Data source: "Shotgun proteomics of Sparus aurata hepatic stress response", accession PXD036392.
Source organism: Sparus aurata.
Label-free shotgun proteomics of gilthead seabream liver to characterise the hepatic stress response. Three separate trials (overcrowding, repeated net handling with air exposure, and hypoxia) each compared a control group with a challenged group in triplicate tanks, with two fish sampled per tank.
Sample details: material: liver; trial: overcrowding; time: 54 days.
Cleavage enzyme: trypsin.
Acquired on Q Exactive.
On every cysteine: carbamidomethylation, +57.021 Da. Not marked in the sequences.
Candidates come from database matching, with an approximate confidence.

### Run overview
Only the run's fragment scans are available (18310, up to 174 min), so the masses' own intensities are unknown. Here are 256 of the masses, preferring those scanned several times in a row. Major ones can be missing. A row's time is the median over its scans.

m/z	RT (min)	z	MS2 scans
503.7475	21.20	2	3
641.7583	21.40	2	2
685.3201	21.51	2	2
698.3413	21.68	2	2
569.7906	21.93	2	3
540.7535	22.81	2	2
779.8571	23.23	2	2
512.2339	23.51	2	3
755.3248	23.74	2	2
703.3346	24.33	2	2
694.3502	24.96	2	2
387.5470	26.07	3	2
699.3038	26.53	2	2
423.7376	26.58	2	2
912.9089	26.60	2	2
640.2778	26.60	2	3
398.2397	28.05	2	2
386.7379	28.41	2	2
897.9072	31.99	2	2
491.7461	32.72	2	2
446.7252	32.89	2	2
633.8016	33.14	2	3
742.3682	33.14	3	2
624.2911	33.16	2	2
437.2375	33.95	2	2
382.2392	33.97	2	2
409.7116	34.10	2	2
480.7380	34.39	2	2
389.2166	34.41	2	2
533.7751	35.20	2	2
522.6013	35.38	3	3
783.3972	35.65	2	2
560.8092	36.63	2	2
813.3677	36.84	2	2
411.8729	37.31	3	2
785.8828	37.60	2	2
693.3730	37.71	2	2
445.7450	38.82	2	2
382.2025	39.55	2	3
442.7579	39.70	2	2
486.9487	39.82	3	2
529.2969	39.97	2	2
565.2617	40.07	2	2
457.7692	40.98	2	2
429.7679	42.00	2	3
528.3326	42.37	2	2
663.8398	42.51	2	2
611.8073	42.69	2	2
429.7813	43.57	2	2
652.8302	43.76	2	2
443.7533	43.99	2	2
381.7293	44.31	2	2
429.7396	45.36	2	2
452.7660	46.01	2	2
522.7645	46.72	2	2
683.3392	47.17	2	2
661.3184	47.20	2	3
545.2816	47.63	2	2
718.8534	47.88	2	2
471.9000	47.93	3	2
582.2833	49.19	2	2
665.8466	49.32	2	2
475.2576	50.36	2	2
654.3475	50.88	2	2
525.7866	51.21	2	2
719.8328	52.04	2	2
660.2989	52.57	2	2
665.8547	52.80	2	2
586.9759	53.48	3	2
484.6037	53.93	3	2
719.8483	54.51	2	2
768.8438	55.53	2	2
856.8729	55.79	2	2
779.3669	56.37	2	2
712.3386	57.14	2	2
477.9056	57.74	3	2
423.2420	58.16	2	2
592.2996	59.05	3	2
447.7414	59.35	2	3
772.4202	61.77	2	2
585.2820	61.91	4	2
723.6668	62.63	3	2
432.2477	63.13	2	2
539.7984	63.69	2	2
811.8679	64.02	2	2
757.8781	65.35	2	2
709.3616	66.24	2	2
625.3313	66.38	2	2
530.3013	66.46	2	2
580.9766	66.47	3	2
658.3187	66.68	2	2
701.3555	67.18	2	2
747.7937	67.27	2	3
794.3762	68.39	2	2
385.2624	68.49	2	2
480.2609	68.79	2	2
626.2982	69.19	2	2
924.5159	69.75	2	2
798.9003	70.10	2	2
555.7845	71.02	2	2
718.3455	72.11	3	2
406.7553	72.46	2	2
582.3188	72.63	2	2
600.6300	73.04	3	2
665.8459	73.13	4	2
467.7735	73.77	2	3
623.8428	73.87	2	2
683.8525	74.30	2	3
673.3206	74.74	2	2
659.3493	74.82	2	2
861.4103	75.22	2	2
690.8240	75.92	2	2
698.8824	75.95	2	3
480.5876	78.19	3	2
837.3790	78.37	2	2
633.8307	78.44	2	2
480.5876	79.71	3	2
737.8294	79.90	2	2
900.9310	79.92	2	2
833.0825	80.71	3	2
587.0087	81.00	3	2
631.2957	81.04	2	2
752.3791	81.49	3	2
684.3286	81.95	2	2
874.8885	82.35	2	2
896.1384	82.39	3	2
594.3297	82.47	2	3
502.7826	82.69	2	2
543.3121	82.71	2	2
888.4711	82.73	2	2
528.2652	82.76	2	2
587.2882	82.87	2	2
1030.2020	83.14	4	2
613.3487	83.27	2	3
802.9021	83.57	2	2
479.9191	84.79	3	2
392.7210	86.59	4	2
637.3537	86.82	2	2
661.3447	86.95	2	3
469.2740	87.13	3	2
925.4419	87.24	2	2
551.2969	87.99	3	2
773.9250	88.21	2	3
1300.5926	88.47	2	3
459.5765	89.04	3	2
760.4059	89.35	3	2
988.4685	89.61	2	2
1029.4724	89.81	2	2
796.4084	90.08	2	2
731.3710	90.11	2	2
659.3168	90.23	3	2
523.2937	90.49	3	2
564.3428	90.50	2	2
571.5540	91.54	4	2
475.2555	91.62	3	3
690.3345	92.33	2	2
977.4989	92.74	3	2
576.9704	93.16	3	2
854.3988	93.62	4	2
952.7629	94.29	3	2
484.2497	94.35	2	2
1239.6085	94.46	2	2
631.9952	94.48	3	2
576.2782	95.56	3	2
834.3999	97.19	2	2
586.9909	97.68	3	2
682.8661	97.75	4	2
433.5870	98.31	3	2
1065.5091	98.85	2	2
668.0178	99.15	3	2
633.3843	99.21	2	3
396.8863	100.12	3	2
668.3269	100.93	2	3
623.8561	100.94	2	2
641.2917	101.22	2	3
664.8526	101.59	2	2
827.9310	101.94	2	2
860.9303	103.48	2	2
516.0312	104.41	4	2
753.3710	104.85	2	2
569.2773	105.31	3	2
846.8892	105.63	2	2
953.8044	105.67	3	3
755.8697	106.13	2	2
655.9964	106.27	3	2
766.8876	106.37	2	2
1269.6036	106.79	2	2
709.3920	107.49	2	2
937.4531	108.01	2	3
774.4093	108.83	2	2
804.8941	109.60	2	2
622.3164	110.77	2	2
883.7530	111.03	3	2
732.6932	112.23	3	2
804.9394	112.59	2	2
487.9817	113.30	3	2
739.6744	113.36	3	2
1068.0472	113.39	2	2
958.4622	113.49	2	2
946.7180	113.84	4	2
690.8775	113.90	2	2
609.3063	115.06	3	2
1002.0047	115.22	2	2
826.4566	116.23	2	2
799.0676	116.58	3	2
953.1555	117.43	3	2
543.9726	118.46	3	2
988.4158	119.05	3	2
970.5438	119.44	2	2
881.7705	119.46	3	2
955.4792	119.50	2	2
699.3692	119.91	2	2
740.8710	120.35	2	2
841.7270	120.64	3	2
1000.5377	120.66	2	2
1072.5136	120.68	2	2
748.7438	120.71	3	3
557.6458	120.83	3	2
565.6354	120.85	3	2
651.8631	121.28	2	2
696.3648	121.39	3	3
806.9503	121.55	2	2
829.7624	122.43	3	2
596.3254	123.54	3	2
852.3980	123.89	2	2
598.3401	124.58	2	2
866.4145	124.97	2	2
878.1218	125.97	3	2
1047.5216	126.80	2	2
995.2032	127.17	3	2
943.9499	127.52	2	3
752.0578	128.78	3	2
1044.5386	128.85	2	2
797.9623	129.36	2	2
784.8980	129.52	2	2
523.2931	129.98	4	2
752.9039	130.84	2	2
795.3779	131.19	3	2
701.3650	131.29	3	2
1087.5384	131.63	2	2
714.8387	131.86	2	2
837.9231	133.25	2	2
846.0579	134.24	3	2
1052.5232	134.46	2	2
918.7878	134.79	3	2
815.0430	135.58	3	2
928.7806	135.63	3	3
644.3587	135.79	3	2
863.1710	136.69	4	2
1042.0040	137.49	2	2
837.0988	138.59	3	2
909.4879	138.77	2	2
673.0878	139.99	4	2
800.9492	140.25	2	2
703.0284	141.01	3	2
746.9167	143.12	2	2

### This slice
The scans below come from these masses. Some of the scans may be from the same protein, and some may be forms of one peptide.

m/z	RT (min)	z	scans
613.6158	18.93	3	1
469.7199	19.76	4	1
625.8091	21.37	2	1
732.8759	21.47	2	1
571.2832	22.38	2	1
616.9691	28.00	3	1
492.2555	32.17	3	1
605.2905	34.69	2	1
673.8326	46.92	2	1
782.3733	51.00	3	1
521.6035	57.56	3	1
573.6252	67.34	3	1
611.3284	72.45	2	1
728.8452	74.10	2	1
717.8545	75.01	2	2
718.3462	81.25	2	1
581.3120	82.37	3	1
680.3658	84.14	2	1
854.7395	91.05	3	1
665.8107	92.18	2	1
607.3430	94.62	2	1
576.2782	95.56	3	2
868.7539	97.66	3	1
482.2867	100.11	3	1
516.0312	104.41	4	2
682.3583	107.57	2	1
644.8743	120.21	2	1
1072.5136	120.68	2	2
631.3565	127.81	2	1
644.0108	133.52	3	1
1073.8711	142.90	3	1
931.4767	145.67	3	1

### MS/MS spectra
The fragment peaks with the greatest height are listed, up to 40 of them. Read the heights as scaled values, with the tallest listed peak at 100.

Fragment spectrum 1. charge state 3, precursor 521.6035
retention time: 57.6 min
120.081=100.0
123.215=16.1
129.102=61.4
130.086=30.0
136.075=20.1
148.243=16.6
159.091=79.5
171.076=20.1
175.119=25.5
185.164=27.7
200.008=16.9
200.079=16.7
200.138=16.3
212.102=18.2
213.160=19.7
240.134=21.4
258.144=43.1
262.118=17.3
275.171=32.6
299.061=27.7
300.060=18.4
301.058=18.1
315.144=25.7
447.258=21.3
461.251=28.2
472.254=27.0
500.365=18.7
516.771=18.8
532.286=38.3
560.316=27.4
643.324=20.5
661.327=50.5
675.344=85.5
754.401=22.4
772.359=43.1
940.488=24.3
Peak identities:
275.171,y2
461.251,y3
532.286,y4
661.327,y5
560.316,b5
675.344,b6
129.102,y1-H2O
130.086,y1-NH3
258.144,y2-NH3
643.324,y5-H2O
772.359,y6-NH3
472.254,b4-NH3
262.118,FN internal
315.144,WQ internal
120.081,imm F
159.091,imm W
Matches:
  KVFNADVQEAWQK [0.99]

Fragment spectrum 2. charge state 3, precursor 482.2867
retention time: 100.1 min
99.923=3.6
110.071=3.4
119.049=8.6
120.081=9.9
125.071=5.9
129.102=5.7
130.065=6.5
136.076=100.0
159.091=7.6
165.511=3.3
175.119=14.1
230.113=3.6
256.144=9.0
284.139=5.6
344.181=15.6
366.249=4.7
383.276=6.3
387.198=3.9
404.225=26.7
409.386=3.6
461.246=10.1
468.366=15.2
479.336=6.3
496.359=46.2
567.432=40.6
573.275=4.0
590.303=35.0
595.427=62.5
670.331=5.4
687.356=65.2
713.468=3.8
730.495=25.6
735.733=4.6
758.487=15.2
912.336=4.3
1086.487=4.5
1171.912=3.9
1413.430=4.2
Peak identities:
175.119,y1
404.225,y3
590.303,y4
687.356,y5
344.181,y5²⁺
383.276,b3
496.359,b4
595.427,b5
758.487,b6
387.198,y3-NH3
573.275,y4-NH3
670.331,y5-NH3
366.249,b3-NH3
479.336,b4-NH3
468.366,a4
567.432,a5
730.495,a6
230.113,TQ internal
256.144,PW-CO internal
284.139,PW internal
136.076,imm Y
159.091,imm W
Matches:
  RLLIVYPWTQR [0.99]

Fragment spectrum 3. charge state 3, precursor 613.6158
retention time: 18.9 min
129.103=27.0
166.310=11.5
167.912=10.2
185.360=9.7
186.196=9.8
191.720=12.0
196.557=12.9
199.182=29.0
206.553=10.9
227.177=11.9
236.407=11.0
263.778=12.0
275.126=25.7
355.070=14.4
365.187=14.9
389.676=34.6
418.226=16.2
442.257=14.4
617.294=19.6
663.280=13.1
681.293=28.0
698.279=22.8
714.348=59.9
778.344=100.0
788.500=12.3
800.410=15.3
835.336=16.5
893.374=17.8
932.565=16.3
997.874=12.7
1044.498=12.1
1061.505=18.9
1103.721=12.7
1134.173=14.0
Peak identities:
365.187,y3
681.293,y6
778.344,y7
389.676,y7²⁺
893.374,y8
227.177,b2
1061.505,b9
129.103,y1-H2O
617.294,y6-CH4SO
663.280,y6-H2O
714.348,y7-CH4SO
800.410,b7-H2O
199.182,a2
275.126,HH internal
Matches:
  ILHHSTEQDPSNDM(+15.99)AK [0.90]

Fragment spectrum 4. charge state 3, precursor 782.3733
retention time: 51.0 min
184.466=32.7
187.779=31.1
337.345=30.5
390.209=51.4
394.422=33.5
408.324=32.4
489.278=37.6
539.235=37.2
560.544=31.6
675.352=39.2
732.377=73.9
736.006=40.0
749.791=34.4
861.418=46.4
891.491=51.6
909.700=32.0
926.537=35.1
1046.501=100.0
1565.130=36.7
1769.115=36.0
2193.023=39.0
Peak identities:
390.209,y4
489.278,y5
675.352,y6
732.377,y7
861.418,y8
1046.501,y10
539.235,b4-H2O
Matches:
  QQHYQQQGSTLGQEGWVGTGR [0.90]

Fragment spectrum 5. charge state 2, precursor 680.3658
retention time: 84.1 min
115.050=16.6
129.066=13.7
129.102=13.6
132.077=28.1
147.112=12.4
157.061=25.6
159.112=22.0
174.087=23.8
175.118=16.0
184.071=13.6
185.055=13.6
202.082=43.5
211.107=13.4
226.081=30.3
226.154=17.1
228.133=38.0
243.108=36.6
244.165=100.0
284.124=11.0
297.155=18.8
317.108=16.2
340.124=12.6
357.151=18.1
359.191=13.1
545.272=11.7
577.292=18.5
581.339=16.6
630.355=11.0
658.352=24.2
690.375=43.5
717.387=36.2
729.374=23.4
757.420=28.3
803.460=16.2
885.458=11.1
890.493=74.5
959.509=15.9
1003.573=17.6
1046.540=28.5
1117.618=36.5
Peak identities:
175.118,y1
577.292,y5
690.375,y6
803.460,y7
890.493,y8
1003.573,y9
1117.618,y10
243.108,b2
357.151,b3
226.081,b2-NH3
340.124,b3-NH3
Matches:
  NQNLSILSEVSR [0.99]
Likely co-fragmented peptide: NSDADVVIWDPK/2 at m/z 679.83, with y1 147.112, b2 202.082, y2 244.165, b3 317.108, y3 359.191, y4 545.272, y5 658.352, y6 757.420

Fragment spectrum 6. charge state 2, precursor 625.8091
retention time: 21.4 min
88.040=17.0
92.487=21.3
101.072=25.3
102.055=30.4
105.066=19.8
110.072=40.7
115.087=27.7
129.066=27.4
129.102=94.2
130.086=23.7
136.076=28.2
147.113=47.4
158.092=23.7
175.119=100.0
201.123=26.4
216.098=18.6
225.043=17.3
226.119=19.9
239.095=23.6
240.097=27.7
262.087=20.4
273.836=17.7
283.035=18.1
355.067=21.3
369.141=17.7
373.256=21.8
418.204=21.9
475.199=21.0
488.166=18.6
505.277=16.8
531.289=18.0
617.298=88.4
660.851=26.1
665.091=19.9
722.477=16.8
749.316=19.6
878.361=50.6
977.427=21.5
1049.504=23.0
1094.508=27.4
Peak identities:
175.119,y1
373.256,y3
1094.508,y9
749.316,b6
878.361,b7
977.427,b8
158.092,y1-NH3
617.298,precursor-NH3²⁺
102.055,imm E
136.076,imm Y
Matches:
  RGEYNEEVVR [0.98]

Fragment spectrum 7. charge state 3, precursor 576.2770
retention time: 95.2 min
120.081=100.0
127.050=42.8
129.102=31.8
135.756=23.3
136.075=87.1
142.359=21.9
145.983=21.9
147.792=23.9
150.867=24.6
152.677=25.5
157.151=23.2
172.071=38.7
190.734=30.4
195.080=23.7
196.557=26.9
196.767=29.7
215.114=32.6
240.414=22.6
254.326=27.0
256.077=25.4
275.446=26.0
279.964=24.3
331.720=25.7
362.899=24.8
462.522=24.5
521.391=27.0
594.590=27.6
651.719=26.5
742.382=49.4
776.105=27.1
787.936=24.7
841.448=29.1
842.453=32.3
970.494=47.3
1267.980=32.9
Peak identities:
742.382,y6
841.448,y7
970.494,y8
172.071,b3
120.081,imm F
136.075,imm Y
Matches:
  GGGAFGYFEVTHDITR [0.90]

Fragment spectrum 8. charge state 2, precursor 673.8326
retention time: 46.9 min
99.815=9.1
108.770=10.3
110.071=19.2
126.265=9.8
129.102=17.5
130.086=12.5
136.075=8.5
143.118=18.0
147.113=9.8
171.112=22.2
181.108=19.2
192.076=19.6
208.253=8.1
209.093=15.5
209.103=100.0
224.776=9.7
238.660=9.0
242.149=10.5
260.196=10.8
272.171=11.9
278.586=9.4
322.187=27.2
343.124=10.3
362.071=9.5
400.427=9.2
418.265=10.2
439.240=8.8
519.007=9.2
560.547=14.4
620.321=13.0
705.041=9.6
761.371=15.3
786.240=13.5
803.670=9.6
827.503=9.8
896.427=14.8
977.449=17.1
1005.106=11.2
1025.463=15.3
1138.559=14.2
Peak identities:
147.113,y1
260.196,y2
418.265,y4
620.321,y6
896.427,y8
1138.559,y10
209.103,b2
322.187,b3
129.102,y1-H2O
130.086,y1-NH3
181.108,a2
110.071,imm H
Matches:
  AHLEFESDSALK [0.99]

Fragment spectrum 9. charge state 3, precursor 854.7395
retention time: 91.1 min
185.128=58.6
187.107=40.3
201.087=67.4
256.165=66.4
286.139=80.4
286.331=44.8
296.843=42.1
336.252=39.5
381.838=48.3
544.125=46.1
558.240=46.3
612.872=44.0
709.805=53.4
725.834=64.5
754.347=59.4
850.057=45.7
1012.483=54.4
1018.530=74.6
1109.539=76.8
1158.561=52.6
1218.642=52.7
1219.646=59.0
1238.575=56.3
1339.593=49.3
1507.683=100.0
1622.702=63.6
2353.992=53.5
Peak identities:
1109.539,y10
1238.575,y11
725.834,y13²⁺
1507.683,y14
754.347,y14²⁺
1622.702,y15
185.128,b2
256.165,b3
187.107,y2-NH3
Matches:
  AIAEEVEVVDGPDESGEMFTRPGK [0.90]

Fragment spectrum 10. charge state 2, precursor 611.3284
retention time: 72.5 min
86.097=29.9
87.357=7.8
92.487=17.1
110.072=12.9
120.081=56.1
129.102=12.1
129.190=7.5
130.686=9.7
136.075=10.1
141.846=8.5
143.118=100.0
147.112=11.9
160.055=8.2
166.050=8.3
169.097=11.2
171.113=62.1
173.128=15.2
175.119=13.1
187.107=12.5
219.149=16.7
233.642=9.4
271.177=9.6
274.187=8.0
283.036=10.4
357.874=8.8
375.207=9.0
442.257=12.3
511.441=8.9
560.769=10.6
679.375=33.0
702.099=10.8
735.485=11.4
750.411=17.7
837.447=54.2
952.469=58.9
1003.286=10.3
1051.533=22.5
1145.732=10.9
Peak identities:
175.119,y1
679.375,y5
750.411,y6
837.447,y7
952.469,y8
1051.533,y9
171.113,b2
271.177,y2-NH3
143.118,a2
86.097,imm L/I
136.075,imm Y
Matches:
  AVVDSAYEVIR [0.99]

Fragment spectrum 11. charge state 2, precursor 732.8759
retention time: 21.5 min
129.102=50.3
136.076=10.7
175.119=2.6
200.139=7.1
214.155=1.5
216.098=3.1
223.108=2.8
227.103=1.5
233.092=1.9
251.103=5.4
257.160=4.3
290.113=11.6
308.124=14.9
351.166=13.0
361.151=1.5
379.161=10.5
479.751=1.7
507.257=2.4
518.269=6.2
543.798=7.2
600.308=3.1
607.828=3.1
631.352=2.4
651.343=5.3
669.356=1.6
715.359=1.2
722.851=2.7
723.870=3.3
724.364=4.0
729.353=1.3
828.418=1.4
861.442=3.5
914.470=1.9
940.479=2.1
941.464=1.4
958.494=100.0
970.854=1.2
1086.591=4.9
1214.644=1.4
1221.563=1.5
Peak identities:
175.119,y1
518.269,y5
631.352,y6
861.442,y8
958.494,y9
479.751,y9²⁺
1086.591,y10
543.798,y10²⁺
1214.644,y12
607.828,y12²⁺
651.343,y13²⁺
251.103,b2
308.124,b3
379.161,b4
507.257,b5
940.479,y9-H2O
941.464,y9-NH3
233.092,b2-H2O
290.113,b3-H2O
361.151,b4-H2O
223.108,a2
351.166,a4
723.870,precursor-H2O²⁺
724.364,precursor-NH3²⁺
200.139,AK internal
216.098,NT internal
227.103,PE internal
257.160,GAK internal
136.076,imm Y
Matches:
  YSGAKPETLGANTR [0.99]

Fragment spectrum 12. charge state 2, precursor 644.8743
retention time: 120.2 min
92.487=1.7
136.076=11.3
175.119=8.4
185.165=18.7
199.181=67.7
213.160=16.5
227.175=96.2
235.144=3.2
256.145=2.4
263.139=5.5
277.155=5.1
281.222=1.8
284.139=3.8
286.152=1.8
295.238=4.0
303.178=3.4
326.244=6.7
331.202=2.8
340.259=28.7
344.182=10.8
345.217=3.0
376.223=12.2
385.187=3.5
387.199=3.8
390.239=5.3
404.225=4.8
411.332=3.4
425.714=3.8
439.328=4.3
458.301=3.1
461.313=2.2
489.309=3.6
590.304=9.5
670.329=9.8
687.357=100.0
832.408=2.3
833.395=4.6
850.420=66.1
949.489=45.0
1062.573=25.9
Against scan 2, the neutral mass is about 156.10 Da lighter. The peaks in common include scan 2's y1, y3, y4, y5 and y5²⁺. Shifted by that mass: scan 2's b3 to 227.175 (b2 here), b4 to 340.259 (b3 here), b5 to 439.328 (b4 here).
Peak identities:
175.119,y1
303.178,y2
404.225,y3
590.304,y4
687.357,y5
344.182,y5²⁺
850.420,y6
425.714,y6²⁺
949.489,y7
1062.573,y8
227.175,b2
340.259,b3
439.328,b4
286.152,y2-NH3
387.199,y3-NH3
670.329,y5-NH3
832.408,y6-H2O
833.395,y6-NH3
199.181,a2
411.332,a4
185.165,IV-CO internal
213.160,IV internal
235.144,VY-CO internal
256.145,PW-CO internal
263.139,VY internal
284.139,PW internal
326.244,LIV internal
376.223,IVY internal
385.187,PWT internal
489.309,LIVY internal
136.076,imm Y
Matches:
  LLIVYPWTQR [0.99]

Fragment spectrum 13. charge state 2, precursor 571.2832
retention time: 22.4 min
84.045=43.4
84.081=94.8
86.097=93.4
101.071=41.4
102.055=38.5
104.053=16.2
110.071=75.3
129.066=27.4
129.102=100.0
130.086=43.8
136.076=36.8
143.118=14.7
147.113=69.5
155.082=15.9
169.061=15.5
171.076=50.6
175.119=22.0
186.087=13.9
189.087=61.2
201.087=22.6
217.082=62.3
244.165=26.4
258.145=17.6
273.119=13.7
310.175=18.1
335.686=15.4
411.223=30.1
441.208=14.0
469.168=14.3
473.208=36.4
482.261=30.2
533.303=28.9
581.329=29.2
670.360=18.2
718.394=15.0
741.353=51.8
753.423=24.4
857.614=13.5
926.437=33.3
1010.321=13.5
Peak identities: no ion series assigned
Matches: unassigned

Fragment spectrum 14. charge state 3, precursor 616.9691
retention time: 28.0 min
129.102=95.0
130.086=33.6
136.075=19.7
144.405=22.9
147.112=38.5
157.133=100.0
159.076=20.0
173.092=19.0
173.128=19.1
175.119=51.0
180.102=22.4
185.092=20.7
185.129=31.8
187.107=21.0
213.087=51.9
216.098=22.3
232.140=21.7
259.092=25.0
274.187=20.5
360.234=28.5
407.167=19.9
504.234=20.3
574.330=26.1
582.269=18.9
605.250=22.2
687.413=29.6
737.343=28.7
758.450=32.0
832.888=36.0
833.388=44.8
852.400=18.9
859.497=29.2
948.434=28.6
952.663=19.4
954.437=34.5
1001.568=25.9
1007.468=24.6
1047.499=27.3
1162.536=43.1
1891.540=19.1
Peak identities:
175.119,y1
232.140,y2
605.250,y5
948.434,y8
1047.499,y9
1162.536,y10
832.888,y15²⁺
185.129,b2
737.343,y13-NH3²⁺
157.133,a2
833.388,y15²⁺ M+1
Matches:
  AISSQTVDVNTKDEEGR [0.90]

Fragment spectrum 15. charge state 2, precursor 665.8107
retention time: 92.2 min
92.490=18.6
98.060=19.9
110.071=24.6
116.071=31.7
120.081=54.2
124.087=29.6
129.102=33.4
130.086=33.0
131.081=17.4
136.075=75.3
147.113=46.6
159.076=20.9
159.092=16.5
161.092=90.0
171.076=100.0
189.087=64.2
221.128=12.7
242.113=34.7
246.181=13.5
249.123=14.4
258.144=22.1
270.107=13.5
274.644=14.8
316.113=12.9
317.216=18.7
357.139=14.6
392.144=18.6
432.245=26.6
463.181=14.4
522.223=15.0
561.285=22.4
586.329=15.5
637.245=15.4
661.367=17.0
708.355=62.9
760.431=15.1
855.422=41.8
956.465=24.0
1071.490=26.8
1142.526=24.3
Peak identities:
147.113,y1
246.181,y2
317.216,y3
432.245,y4
561.285,y5
708.355,y6
855.422,y7
956.465,y8
1071.490,y9
1142.526,y10
189.087,b2
129.102,y1-H2O
130.086,y1-NH3
171.076,b2-H2O
242.113,b3-H2O
357.139,b4-H2O
161.092,a2
131.081,SA-CO internal
159.076,SA internal
221.128,TF-CO internal
249.123,TF internal
316.113,EDA internal
392.144,FED internal
463.181,FEDA internal
120.081,imm F
Matches:
  TSADTFFEDAVK [0.99]

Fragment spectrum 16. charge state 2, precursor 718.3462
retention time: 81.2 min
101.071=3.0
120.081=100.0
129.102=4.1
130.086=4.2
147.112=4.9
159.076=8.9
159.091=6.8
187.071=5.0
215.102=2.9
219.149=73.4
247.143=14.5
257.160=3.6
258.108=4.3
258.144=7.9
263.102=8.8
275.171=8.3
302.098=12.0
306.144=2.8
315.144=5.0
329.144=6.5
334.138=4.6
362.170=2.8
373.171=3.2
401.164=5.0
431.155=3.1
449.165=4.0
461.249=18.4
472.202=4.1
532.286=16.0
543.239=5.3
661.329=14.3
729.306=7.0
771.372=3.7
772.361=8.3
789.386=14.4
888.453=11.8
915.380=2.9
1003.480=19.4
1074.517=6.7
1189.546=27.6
Relative to scan 1, the neutral mass is about 127.11 Da lighter. The peaks in common include scan 1's y2, y3, y4 and y5.
Peak identities:
147.112,y1
275.171,y2
461.249,y3
532.286,y4
661.329,y5
789.386,y6
888.453,y7
1003.480,y8
1074.517,y9
1189.546,y10
247.143,b2
362.170,b3
129.102,y1-H2O
130.086,y1-NH3
257.160,y2-H2O
258.144,y2-NH3
771.372,y6-H2O
772.361,y6-NH3
219.149,a2
159.076,N(+0.98)A-CO internal
187.071,N(+0.98)A internal
215.102,DV internal
258.108,QE internal
263.102,FN(+0.98) internal
302.098,N(+0.98)AD internal
315.144,WQ internal
329.144,QEA internal
334.138,FN(+0.98)A internal
401.164,N(+0.98)ADV internal
449.165,FN(+0.98)AD internal
472.202,DVQE internal
101.071,imm Q
120.081,imm F
159.091,imm W
Matches:
  VFN(+0.98)ADVQEAWQK [0.99]

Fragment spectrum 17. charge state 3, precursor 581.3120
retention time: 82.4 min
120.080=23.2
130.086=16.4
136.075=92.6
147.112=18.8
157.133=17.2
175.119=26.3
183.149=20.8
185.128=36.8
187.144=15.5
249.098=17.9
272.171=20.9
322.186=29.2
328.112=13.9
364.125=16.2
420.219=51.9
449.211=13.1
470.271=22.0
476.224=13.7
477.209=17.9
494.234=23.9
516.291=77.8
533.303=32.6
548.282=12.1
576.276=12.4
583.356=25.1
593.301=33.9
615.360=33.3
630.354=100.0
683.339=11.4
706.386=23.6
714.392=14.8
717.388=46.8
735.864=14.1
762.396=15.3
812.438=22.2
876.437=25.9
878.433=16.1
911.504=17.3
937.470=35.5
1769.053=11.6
Peak identities:
175.119,y1
420.219,y4
533.303,y5
630.354,y6
717.388,y7
937.470,y9
494.234,b4
593.301,b5
706.386,b6
249.098,b2-NH3
364.125,b3-NH3
476.224,b4-H2O
477.209,b4-NH3
576.276,b5-NH3
136.075,imm Y
Matches:
  QHDIVIVGYSPLGTSR [0.99]

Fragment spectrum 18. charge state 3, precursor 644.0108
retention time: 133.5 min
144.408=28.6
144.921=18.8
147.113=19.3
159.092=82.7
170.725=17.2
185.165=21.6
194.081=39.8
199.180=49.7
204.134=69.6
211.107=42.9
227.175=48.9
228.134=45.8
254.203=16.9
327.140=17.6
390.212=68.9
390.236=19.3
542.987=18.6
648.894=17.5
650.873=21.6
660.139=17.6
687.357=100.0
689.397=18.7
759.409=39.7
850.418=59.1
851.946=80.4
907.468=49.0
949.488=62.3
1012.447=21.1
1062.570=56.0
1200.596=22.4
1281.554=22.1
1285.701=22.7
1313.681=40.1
Peak identities:
147.113,y1
204.134,y2
390.212,y3
689.397,y6
650.873,y12²⁺
851.946,y15²⁺
228.134,b2
907.468,y16-NH3²⁺
211.107,b2-NH3
159.092,imm W
Matches:
  VQWTDAERAAIVSLWGK [0.90]
Likely co-fragmented peptide: LLIVYPWTQR/2 at m/z 644.87, with b2 227.175, y5 687.357, y6 850.418, y7 949.488, y8 1062.570

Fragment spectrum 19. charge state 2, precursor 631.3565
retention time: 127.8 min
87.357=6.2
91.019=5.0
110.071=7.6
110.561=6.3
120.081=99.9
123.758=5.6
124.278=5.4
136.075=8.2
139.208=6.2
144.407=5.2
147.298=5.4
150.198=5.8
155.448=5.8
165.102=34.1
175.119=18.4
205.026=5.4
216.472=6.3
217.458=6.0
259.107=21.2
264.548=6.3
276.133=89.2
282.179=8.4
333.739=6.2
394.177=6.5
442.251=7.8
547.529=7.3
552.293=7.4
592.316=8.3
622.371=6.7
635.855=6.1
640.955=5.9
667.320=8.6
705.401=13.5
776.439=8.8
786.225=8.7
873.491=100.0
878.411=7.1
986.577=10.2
Peak identities:
175.119,y1
592.316,y6
705.401,y7
776.439,y8
873.491,y9
986.577,y10
276.133,b2
259.107,b2-NH3
282.179,IPA internal
120.081,imm F
Matches:
  FQIPALAAAGFR [0.99]

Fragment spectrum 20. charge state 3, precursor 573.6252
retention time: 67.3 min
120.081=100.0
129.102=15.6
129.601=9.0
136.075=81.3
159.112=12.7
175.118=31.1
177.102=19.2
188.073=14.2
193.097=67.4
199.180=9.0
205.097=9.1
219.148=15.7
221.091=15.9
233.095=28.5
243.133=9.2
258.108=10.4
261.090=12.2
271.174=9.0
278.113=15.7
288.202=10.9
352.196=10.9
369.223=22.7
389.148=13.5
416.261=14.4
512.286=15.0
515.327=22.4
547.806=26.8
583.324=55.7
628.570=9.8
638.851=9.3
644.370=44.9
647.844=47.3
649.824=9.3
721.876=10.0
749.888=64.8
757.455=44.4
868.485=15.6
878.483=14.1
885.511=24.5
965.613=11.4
Peak identities:
175.118,y1
369.223,y3
512.286,y8²⁺
547.806,y9²⁺
583.324,y10²⁺
647.844,y11²⁺
749.888,y13²⁺
221.091,b2
278.113,b3
352.196,y3-NH3
878.483,y7-NH3
193.097,a2
177.102,GF-CO internal
205.097,GF internal
258.108,QE internal
120.081,imm F
136.075,imm Y
Matches:
  GYGFEAAQEQLRPPR [0.99]

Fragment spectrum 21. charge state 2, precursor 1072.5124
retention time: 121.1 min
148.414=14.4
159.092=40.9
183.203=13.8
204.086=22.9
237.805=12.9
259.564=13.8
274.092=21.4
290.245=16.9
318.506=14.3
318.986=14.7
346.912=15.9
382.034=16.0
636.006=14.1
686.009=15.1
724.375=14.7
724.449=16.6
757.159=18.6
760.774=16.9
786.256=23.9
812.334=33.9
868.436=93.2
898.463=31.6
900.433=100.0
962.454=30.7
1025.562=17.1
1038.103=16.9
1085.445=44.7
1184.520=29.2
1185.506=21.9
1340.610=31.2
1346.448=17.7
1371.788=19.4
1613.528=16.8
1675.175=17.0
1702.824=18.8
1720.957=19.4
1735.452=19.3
Peak identities: no ion series assigned
Matches: no confident match

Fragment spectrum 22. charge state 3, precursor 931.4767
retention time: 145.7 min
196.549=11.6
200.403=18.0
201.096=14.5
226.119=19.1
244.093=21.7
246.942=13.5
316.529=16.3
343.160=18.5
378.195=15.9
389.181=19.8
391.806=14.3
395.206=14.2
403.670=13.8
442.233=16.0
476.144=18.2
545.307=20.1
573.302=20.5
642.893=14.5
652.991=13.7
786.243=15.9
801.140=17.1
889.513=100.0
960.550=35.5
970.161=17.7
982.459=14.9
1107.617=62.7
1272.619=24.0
Peak identities:
889.513,y8
960.550,y9
1107.617,y10
1272.619,b12
343.160,LND internal
389.181,PQY internal
476.144,NDMD internal
573.302,PQYLA internal
Matches:
  AGLTLNDMDLVEVNEAFAPQYLAVAK [0.60]

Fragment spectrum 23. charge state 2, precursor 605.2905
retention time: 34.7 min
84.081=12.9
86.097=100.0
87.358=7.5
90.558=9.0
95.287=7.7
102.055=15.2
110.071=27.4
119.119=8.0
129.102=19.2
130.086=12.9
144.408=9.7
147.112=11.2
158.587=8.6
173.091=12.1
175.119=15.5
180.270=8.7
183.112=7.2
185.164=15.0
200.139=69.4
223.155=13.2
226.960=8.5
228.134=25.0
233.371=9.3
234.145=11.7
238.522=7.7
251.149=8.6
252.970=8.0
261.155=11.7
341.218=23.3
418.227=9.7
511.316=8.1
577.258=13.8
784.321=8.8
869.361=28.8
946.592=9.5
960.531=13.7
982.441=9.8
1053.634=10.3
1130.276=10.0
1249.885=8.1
Peak identities:
147.112,y1
261.155,y2
577.258,y5
869.361,y7
982.441,y8
228.134,b2
341.218,b3
129.102,y1-H2O
130.086,y1-NH3
200.139,a2
84.081,imm K-NH3
86.097,imm L/I
102.055,imm E
Matches:
  NLIYENSDNK [0.99]

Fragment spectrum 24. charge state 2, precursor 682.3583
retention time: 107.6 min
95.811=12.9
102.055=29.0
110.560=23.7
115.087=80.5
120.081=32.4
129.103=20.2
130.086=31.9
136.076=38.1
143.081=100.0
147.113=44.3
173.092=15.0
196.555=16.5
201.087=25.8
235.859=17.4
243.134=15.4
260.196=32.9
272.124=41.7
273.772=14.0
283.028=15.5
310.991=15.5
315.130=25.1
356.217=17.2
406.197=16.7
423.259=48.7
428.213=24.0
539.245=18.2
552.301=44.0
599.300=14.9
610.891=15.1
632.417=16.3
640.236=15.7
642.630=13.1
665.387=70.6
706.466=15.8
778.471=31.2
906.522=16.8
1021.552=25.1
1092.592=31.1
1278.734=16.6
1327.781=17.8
Peak identities:
147.113,y1
260.196,y2
423.259,y3
552.301,y4
665.387,y5
778.471,y6
906.522,y7
1021.552,y8
1092.592,y9
143.081,b2
272.124,b3
129.103,y1-H2O
130.086,y1-NH3
115.087,a2
173.092,AE-CO internal
201.087,AE internal
243.134,IE internal
315.130,ADQ internal
356.217,IIE internal
406.197,IEY internal
428.213,ADQI internal
102.055,imm E
136.076,imm Y
Matches:
  AAEADQIIEYLK [0.99]

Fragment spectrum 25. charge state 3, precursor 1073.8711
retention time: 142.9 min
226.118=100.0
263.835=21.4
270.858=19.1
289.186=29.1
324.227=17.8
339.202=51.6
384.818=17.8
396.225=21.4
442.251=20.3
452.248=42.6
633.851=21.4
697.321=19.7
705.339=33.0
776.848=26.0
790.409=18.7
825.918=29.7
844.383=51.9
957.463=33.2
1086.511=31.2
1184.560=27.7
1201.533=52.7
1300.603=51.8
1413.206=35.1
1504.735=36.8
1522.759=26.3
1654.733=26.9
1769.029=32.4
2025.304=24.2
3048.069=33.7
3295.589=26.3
Peak identities:
289.186,y3
452.248,y4
844.383,y7
957.463,y8
1086.511,y9
1201.533,y10
1300.603,y11
396.225,b4
790.409,b16²⁺
339.202,LPQ internal
Matches:
  GLPQLGTLGAGNHYAEIQVVDEIYNDYAAK [0.90]

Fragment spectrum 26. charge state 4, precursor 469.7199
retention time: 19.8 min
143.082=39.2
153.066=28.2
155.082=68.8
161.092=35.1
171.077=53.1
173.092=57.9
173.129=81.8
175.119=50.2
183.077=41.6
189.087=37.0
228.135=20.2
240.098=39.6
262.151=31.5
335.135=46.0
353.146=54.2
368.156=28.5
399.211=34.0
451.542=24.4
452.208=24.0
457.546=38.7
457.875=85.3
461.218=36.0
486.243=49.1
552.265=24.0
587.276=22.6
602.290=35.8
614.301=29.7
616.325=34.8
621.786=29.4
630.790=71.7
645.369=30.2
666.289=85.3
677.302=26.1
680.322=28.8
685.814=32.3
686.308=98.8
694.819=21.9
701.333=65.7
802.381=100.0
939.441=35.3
Peak identities:
175.119,y1
262.151,y2
399.211,y3
486.243,y4
614.301,y5
701.333,y6
802.381,y7
939.441,y8
587.276,y10²⁺
630.790,y11²⁺
694.819,y12²⁺
461.218,y8-H2O²⁺
621.786,y11-H2O²⁺
685.814,y12-H2O²⁺
183.077,b2-H2O
173.092,a2
161.092,ST-CO internal
171.077,ST-H2O internal
189.087,ST internal
228.135,VQ internal
Matches:
  EASTVQSSFHTSQSHSR [0.99]

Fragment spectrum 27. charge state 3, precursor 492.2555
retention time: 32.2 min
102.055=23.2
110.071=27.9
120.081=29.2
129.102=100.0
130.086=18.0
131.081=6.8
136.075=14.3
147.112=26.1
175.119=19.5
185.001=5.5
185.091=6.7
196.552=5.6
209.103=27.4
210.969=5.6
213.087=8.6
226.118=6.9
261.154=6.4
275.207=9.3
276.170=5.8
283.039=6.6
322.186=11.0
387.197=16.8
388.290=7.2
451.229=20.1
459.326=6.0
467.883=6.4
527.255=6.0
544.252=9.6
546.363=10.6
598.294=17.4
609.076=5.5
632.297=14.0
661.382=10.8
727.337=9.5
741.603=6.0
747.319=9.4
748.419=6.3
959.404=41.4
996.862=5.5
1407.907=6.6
Compared with scan 8, this peptide measures about 128.09 Da heavier. The peaks in common include that scan's b2, b3 and y1. Moved by the same mass: that scan's y2 to 388.290 (y3 here), y4 to 546.363 (y5 here), y6 to 748.419 (y7 here).
Peak identities:
147.112,y1
275.207,y2
388.290,y3
459.326,y4
546.363,y5
661.382,y6
748.419,y7
209.103,b2
322.186,b3
451.229,b4
226.118,b4²⁺
598.294,b5
727.337,b6
129.102,y1-H2O
130.086,y1-NH3
102.055,imm E
110.071,imm H
120.081,imm F
Matches:
  AHLEFESDSALKK [0.99]
Likely co-fragmented peptide: IQFKPDDGSTPDR/3 at m/z 492.58, with y1 175.119, y3 387.197, y6 632.297, y7 747.319, y9 959.404

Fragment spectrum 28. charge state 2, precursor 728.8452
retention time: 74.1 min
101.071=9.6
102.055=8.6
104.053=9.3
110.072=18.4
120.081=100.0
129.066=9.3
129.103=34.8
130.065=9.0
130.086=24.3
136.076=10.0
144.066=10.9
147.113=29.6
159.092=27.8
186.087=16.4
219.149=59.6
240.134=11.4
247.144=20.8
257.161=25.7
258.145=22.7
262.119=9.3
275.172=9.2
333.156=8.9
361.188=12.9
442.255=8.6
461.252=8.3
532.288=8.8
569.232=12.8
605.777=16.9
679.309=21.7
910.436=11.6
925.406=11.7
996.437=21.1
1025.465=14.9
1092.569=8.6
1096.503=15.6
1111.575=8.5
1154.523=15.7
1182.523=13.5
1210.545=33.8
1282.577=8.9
Relative to scan 16, the neutral mass is about 21.00 Da heavier. Shared peaks include that scan's b2, y1, y2, y3 and y4. Moved by the same mass: scan 16's y10 to 1210.545.
Peak identities:
147.113,y1
275.172,y2
461.252,y3
532.288,y4
910.436,y7
1025.465,y8
1096.503,y9
1210.545,y10
605.777,y10²⁺
679.309,y11²⁺
247.144,b2
361.188,b3
925.406,b8
996.437,b9
1182.523,b10
129.103,y1-H2O
130.086,y1-NH3
257.161,y2-H2O
258.145,y2-NH3
219.149,a2
1154.523,a10
186.087,NA internal
262.119,FN internal
333.156,FNA internal
101.071,imm Q
120.081,imm F
159.092,imm W
Matches:
  VFNADVQEAWQK plus a sodium ion in place of a proton (+21.982 Da), site not determined [0.90]

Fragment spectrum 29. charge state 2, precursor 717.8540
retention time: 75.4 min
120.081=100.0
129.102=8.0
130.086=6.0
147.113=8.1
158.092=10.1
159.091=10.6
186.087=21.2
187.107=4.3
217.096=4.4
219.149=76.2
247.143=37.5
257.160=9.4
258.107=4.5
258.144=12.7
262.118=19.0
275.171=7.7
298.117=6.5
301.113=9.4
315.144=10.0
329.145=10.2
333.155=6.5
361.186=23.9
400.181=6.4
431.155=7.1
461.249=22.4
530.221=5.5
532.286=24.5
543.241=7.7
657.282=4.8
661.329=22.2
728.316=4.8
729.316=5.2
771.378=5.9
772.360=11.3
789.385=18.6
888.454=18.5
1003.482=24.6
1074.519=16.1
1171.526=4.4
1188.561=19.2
Against scan 16, this peptide measures about 0.98 Da lighter. Recurring here: that scan's y2, y3, y4, y5, y6, y7, y8 and y9. Shifted by that mass: scan 16's b3 to 361.186, y10 to 1188.561.
Peak identities:
147.113,y1
275.171,y2
461.249,y3
532.286,y4
661.329,y5
789.385,y6
888.454,y7
1003.482,y8
1074.519,y9
1188.561,y10
247.143,b2
361.186,b3
129.102,y1-H2O
130.086,y1-NH3
257.160,y2-H2O
258.144,y2-NH3
771.378,y6-H2O
772.360,y6-NH3
1171.526,y10-NH3
530.221,b5-NH3
219.149,a2
158.092,NA-CO internal
186.087,NA internal
258.107,QE internal
262.118,FN internal
301.113,NAD internal
315.144,WQ internal
329.145,QEA internal
333.155,FNA internal
400.181,NADV internal
120.081,imm F
159.091,imm W
Matches:
  VFNADVQEAWQK [0.99]

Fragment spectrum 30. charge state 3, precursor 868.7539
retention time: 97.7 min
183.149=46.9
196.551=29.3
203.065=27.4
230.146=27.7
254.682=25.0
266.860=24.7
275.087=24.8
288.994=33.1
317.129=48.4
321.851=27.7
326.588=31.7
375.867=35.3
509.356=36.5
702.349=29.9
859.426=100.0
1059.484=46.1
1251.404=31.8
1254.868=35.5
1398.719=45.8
Peak identities:
859.426,y8
1398.719,y13
203.065,b2
Matches:
  SDSDFSPASNVVPITVEPTQNSANK [0.60]

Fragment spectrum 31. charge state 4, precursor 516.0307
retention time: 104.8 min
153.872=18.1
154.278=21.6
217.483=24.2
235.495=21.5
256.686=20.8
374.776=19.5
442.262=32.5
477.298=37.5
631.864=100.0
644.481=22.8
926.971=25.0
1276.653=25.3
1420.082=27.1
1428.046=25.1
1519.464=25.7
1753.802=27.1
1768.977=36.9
Peak identities:
477.298,y8²⁺
631.864,y11²⁺
Matches:
  LWNTFHPPDLVRPALER [0.60]

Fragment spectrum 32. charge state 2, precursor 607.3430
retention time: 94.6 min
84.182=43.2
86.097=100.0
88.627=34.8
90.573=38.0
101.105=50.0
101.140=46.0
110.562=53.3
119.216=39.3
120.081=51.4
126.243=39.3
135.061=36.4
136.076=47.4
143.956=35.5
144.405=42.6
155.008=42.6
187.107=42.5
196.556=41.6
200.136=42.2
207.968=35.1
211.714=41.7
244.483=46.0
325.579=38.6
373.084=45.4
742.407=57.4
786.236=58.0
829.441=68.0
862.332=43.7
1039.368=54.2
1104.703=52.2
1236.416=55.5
Peak identities:
742.407,y6
829.441,y7
187.107,b2
86.097,imm L/I
Matches:
  VSVVSPEDILR [0.90]

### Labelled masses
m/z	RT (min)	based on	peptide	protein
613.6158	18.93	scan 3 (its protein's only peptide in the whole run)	ILHHSTEQDPSNDM(+15.99)AK	Ig-like domain-containing protein (A0A671TMW5) (rests on one peptide)
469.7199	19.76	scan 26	EASTVQSSFHTSQSHSR	Plakophilin 3b (A0A671UC39)
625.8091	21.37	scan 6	RGEYNEEVVR	NADK2
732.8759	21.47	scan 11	YSGAKPETLGANTR	UDP-glucuronosyltransferase (A0A671U414)
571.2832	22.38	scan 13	not assigned	-
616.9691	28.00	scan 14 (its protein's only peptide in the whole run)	AISSQTVDVNTKDEEGR	ACBD6 (rests on one peptide)
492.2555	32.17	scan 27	AHLEFESDSALKK	UCHL3
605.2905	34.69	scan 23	NLIYENSDNK	Plakophilin 3b (A0A671UC39)
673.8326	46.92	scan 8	AHLEFESDSALK	UCHL3
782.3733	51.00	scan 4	QQHYQQQGSTLGQEGWVGTGR	Plakophilin 3b (A0A671UC39)
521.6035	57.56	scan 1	KVFNADVQEAWQK	HBE1
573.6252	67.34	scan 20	GYGFEAAQEQLRPPR	UPB1
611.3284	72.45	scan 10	AVVDSAYEVIR	LDHB
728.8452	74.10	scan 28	VFNADVQEAWQK, carrying a sodium ion in place of a proton (+21.982 Da) at an undetermined site	HBE1
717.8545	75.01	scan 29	VFNADVQEAWQK	HBE1
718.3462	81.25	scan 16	VFN(+0.98)ADVQEAWQK	HBE1
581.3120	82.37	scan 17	QHDIVIVGYSPLGTSR	NADP-dependent oxidoreductase domain-containing protein (A0A671V8K8)
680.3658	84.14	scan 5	NQNLSILSEVSR	Plakophilin 3b (A0A671UC39)
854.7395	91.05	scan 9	AIAEEVEVVDGPDESGEMFTRPGK	Cyc1
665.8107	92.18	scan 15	TSADTFFEDAVK	UCHL3
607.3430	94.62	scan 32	VSVVSPEDILR	USP14
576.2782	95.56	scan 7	GGGAFGYFEVTHDITR	CAT
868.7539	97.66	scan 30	SDSDFSPASNVVPITVEPTQNSANK (uncertain)	rab11al, if the peptide is right
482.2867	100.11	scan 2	RLLIVYPWTQR	HBE1
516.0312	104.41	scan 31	LWNTFHPPDLVRPALER (uncertain)	NADP-dependent oxidoreductase domain-containing protein (A0A671V8K8), if the peptide is right
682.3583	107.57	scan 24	AAEADQIIEYLK	AIMP1
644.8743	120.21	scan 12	LLIVYPWTQR	HBE1
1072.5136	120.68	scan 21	not assigned	-
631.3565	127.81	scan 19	FQIPALAAAGFR	Epoxide hydrolase 2, cytoplasmic (A0A671Z0Y3)
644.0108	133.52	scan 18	VQWTDAERAAIVSLWGK	HBE1
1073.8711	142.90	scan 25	GLPQLGTLGAGNHYAEIQVVDEIYNDYAAK	RTCB
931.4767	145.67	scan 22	AGLTLNDMDLVEVNEAFAPQYLAVAK (uncertain)	ACAA2, if the peptide is right

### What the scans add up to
- Scans 1, 2, 12, 16, 18, 28 and 29: 5 peptides of Ba1 globin, like (HBE1, A0A671UM87). These scans cover residues 2-18, 31-41 and 122-134 of its 148 residues.
- Scans 4, 5, 23 and 26: 4 peptides of Plakophilin 3b (LOC115579851, A0A671UC39). These scans cover residues 126-142, 221-241, 378-387 and 562-573 of its 779 residues.
- Scans 8, 15 and 27: 3 peptides of Ubiquitin carboxyl-terminal hydrolase (UCHL3, A0A2R2YUM4). These scans cover residues 109-121 and 196-207 of its 232 residues.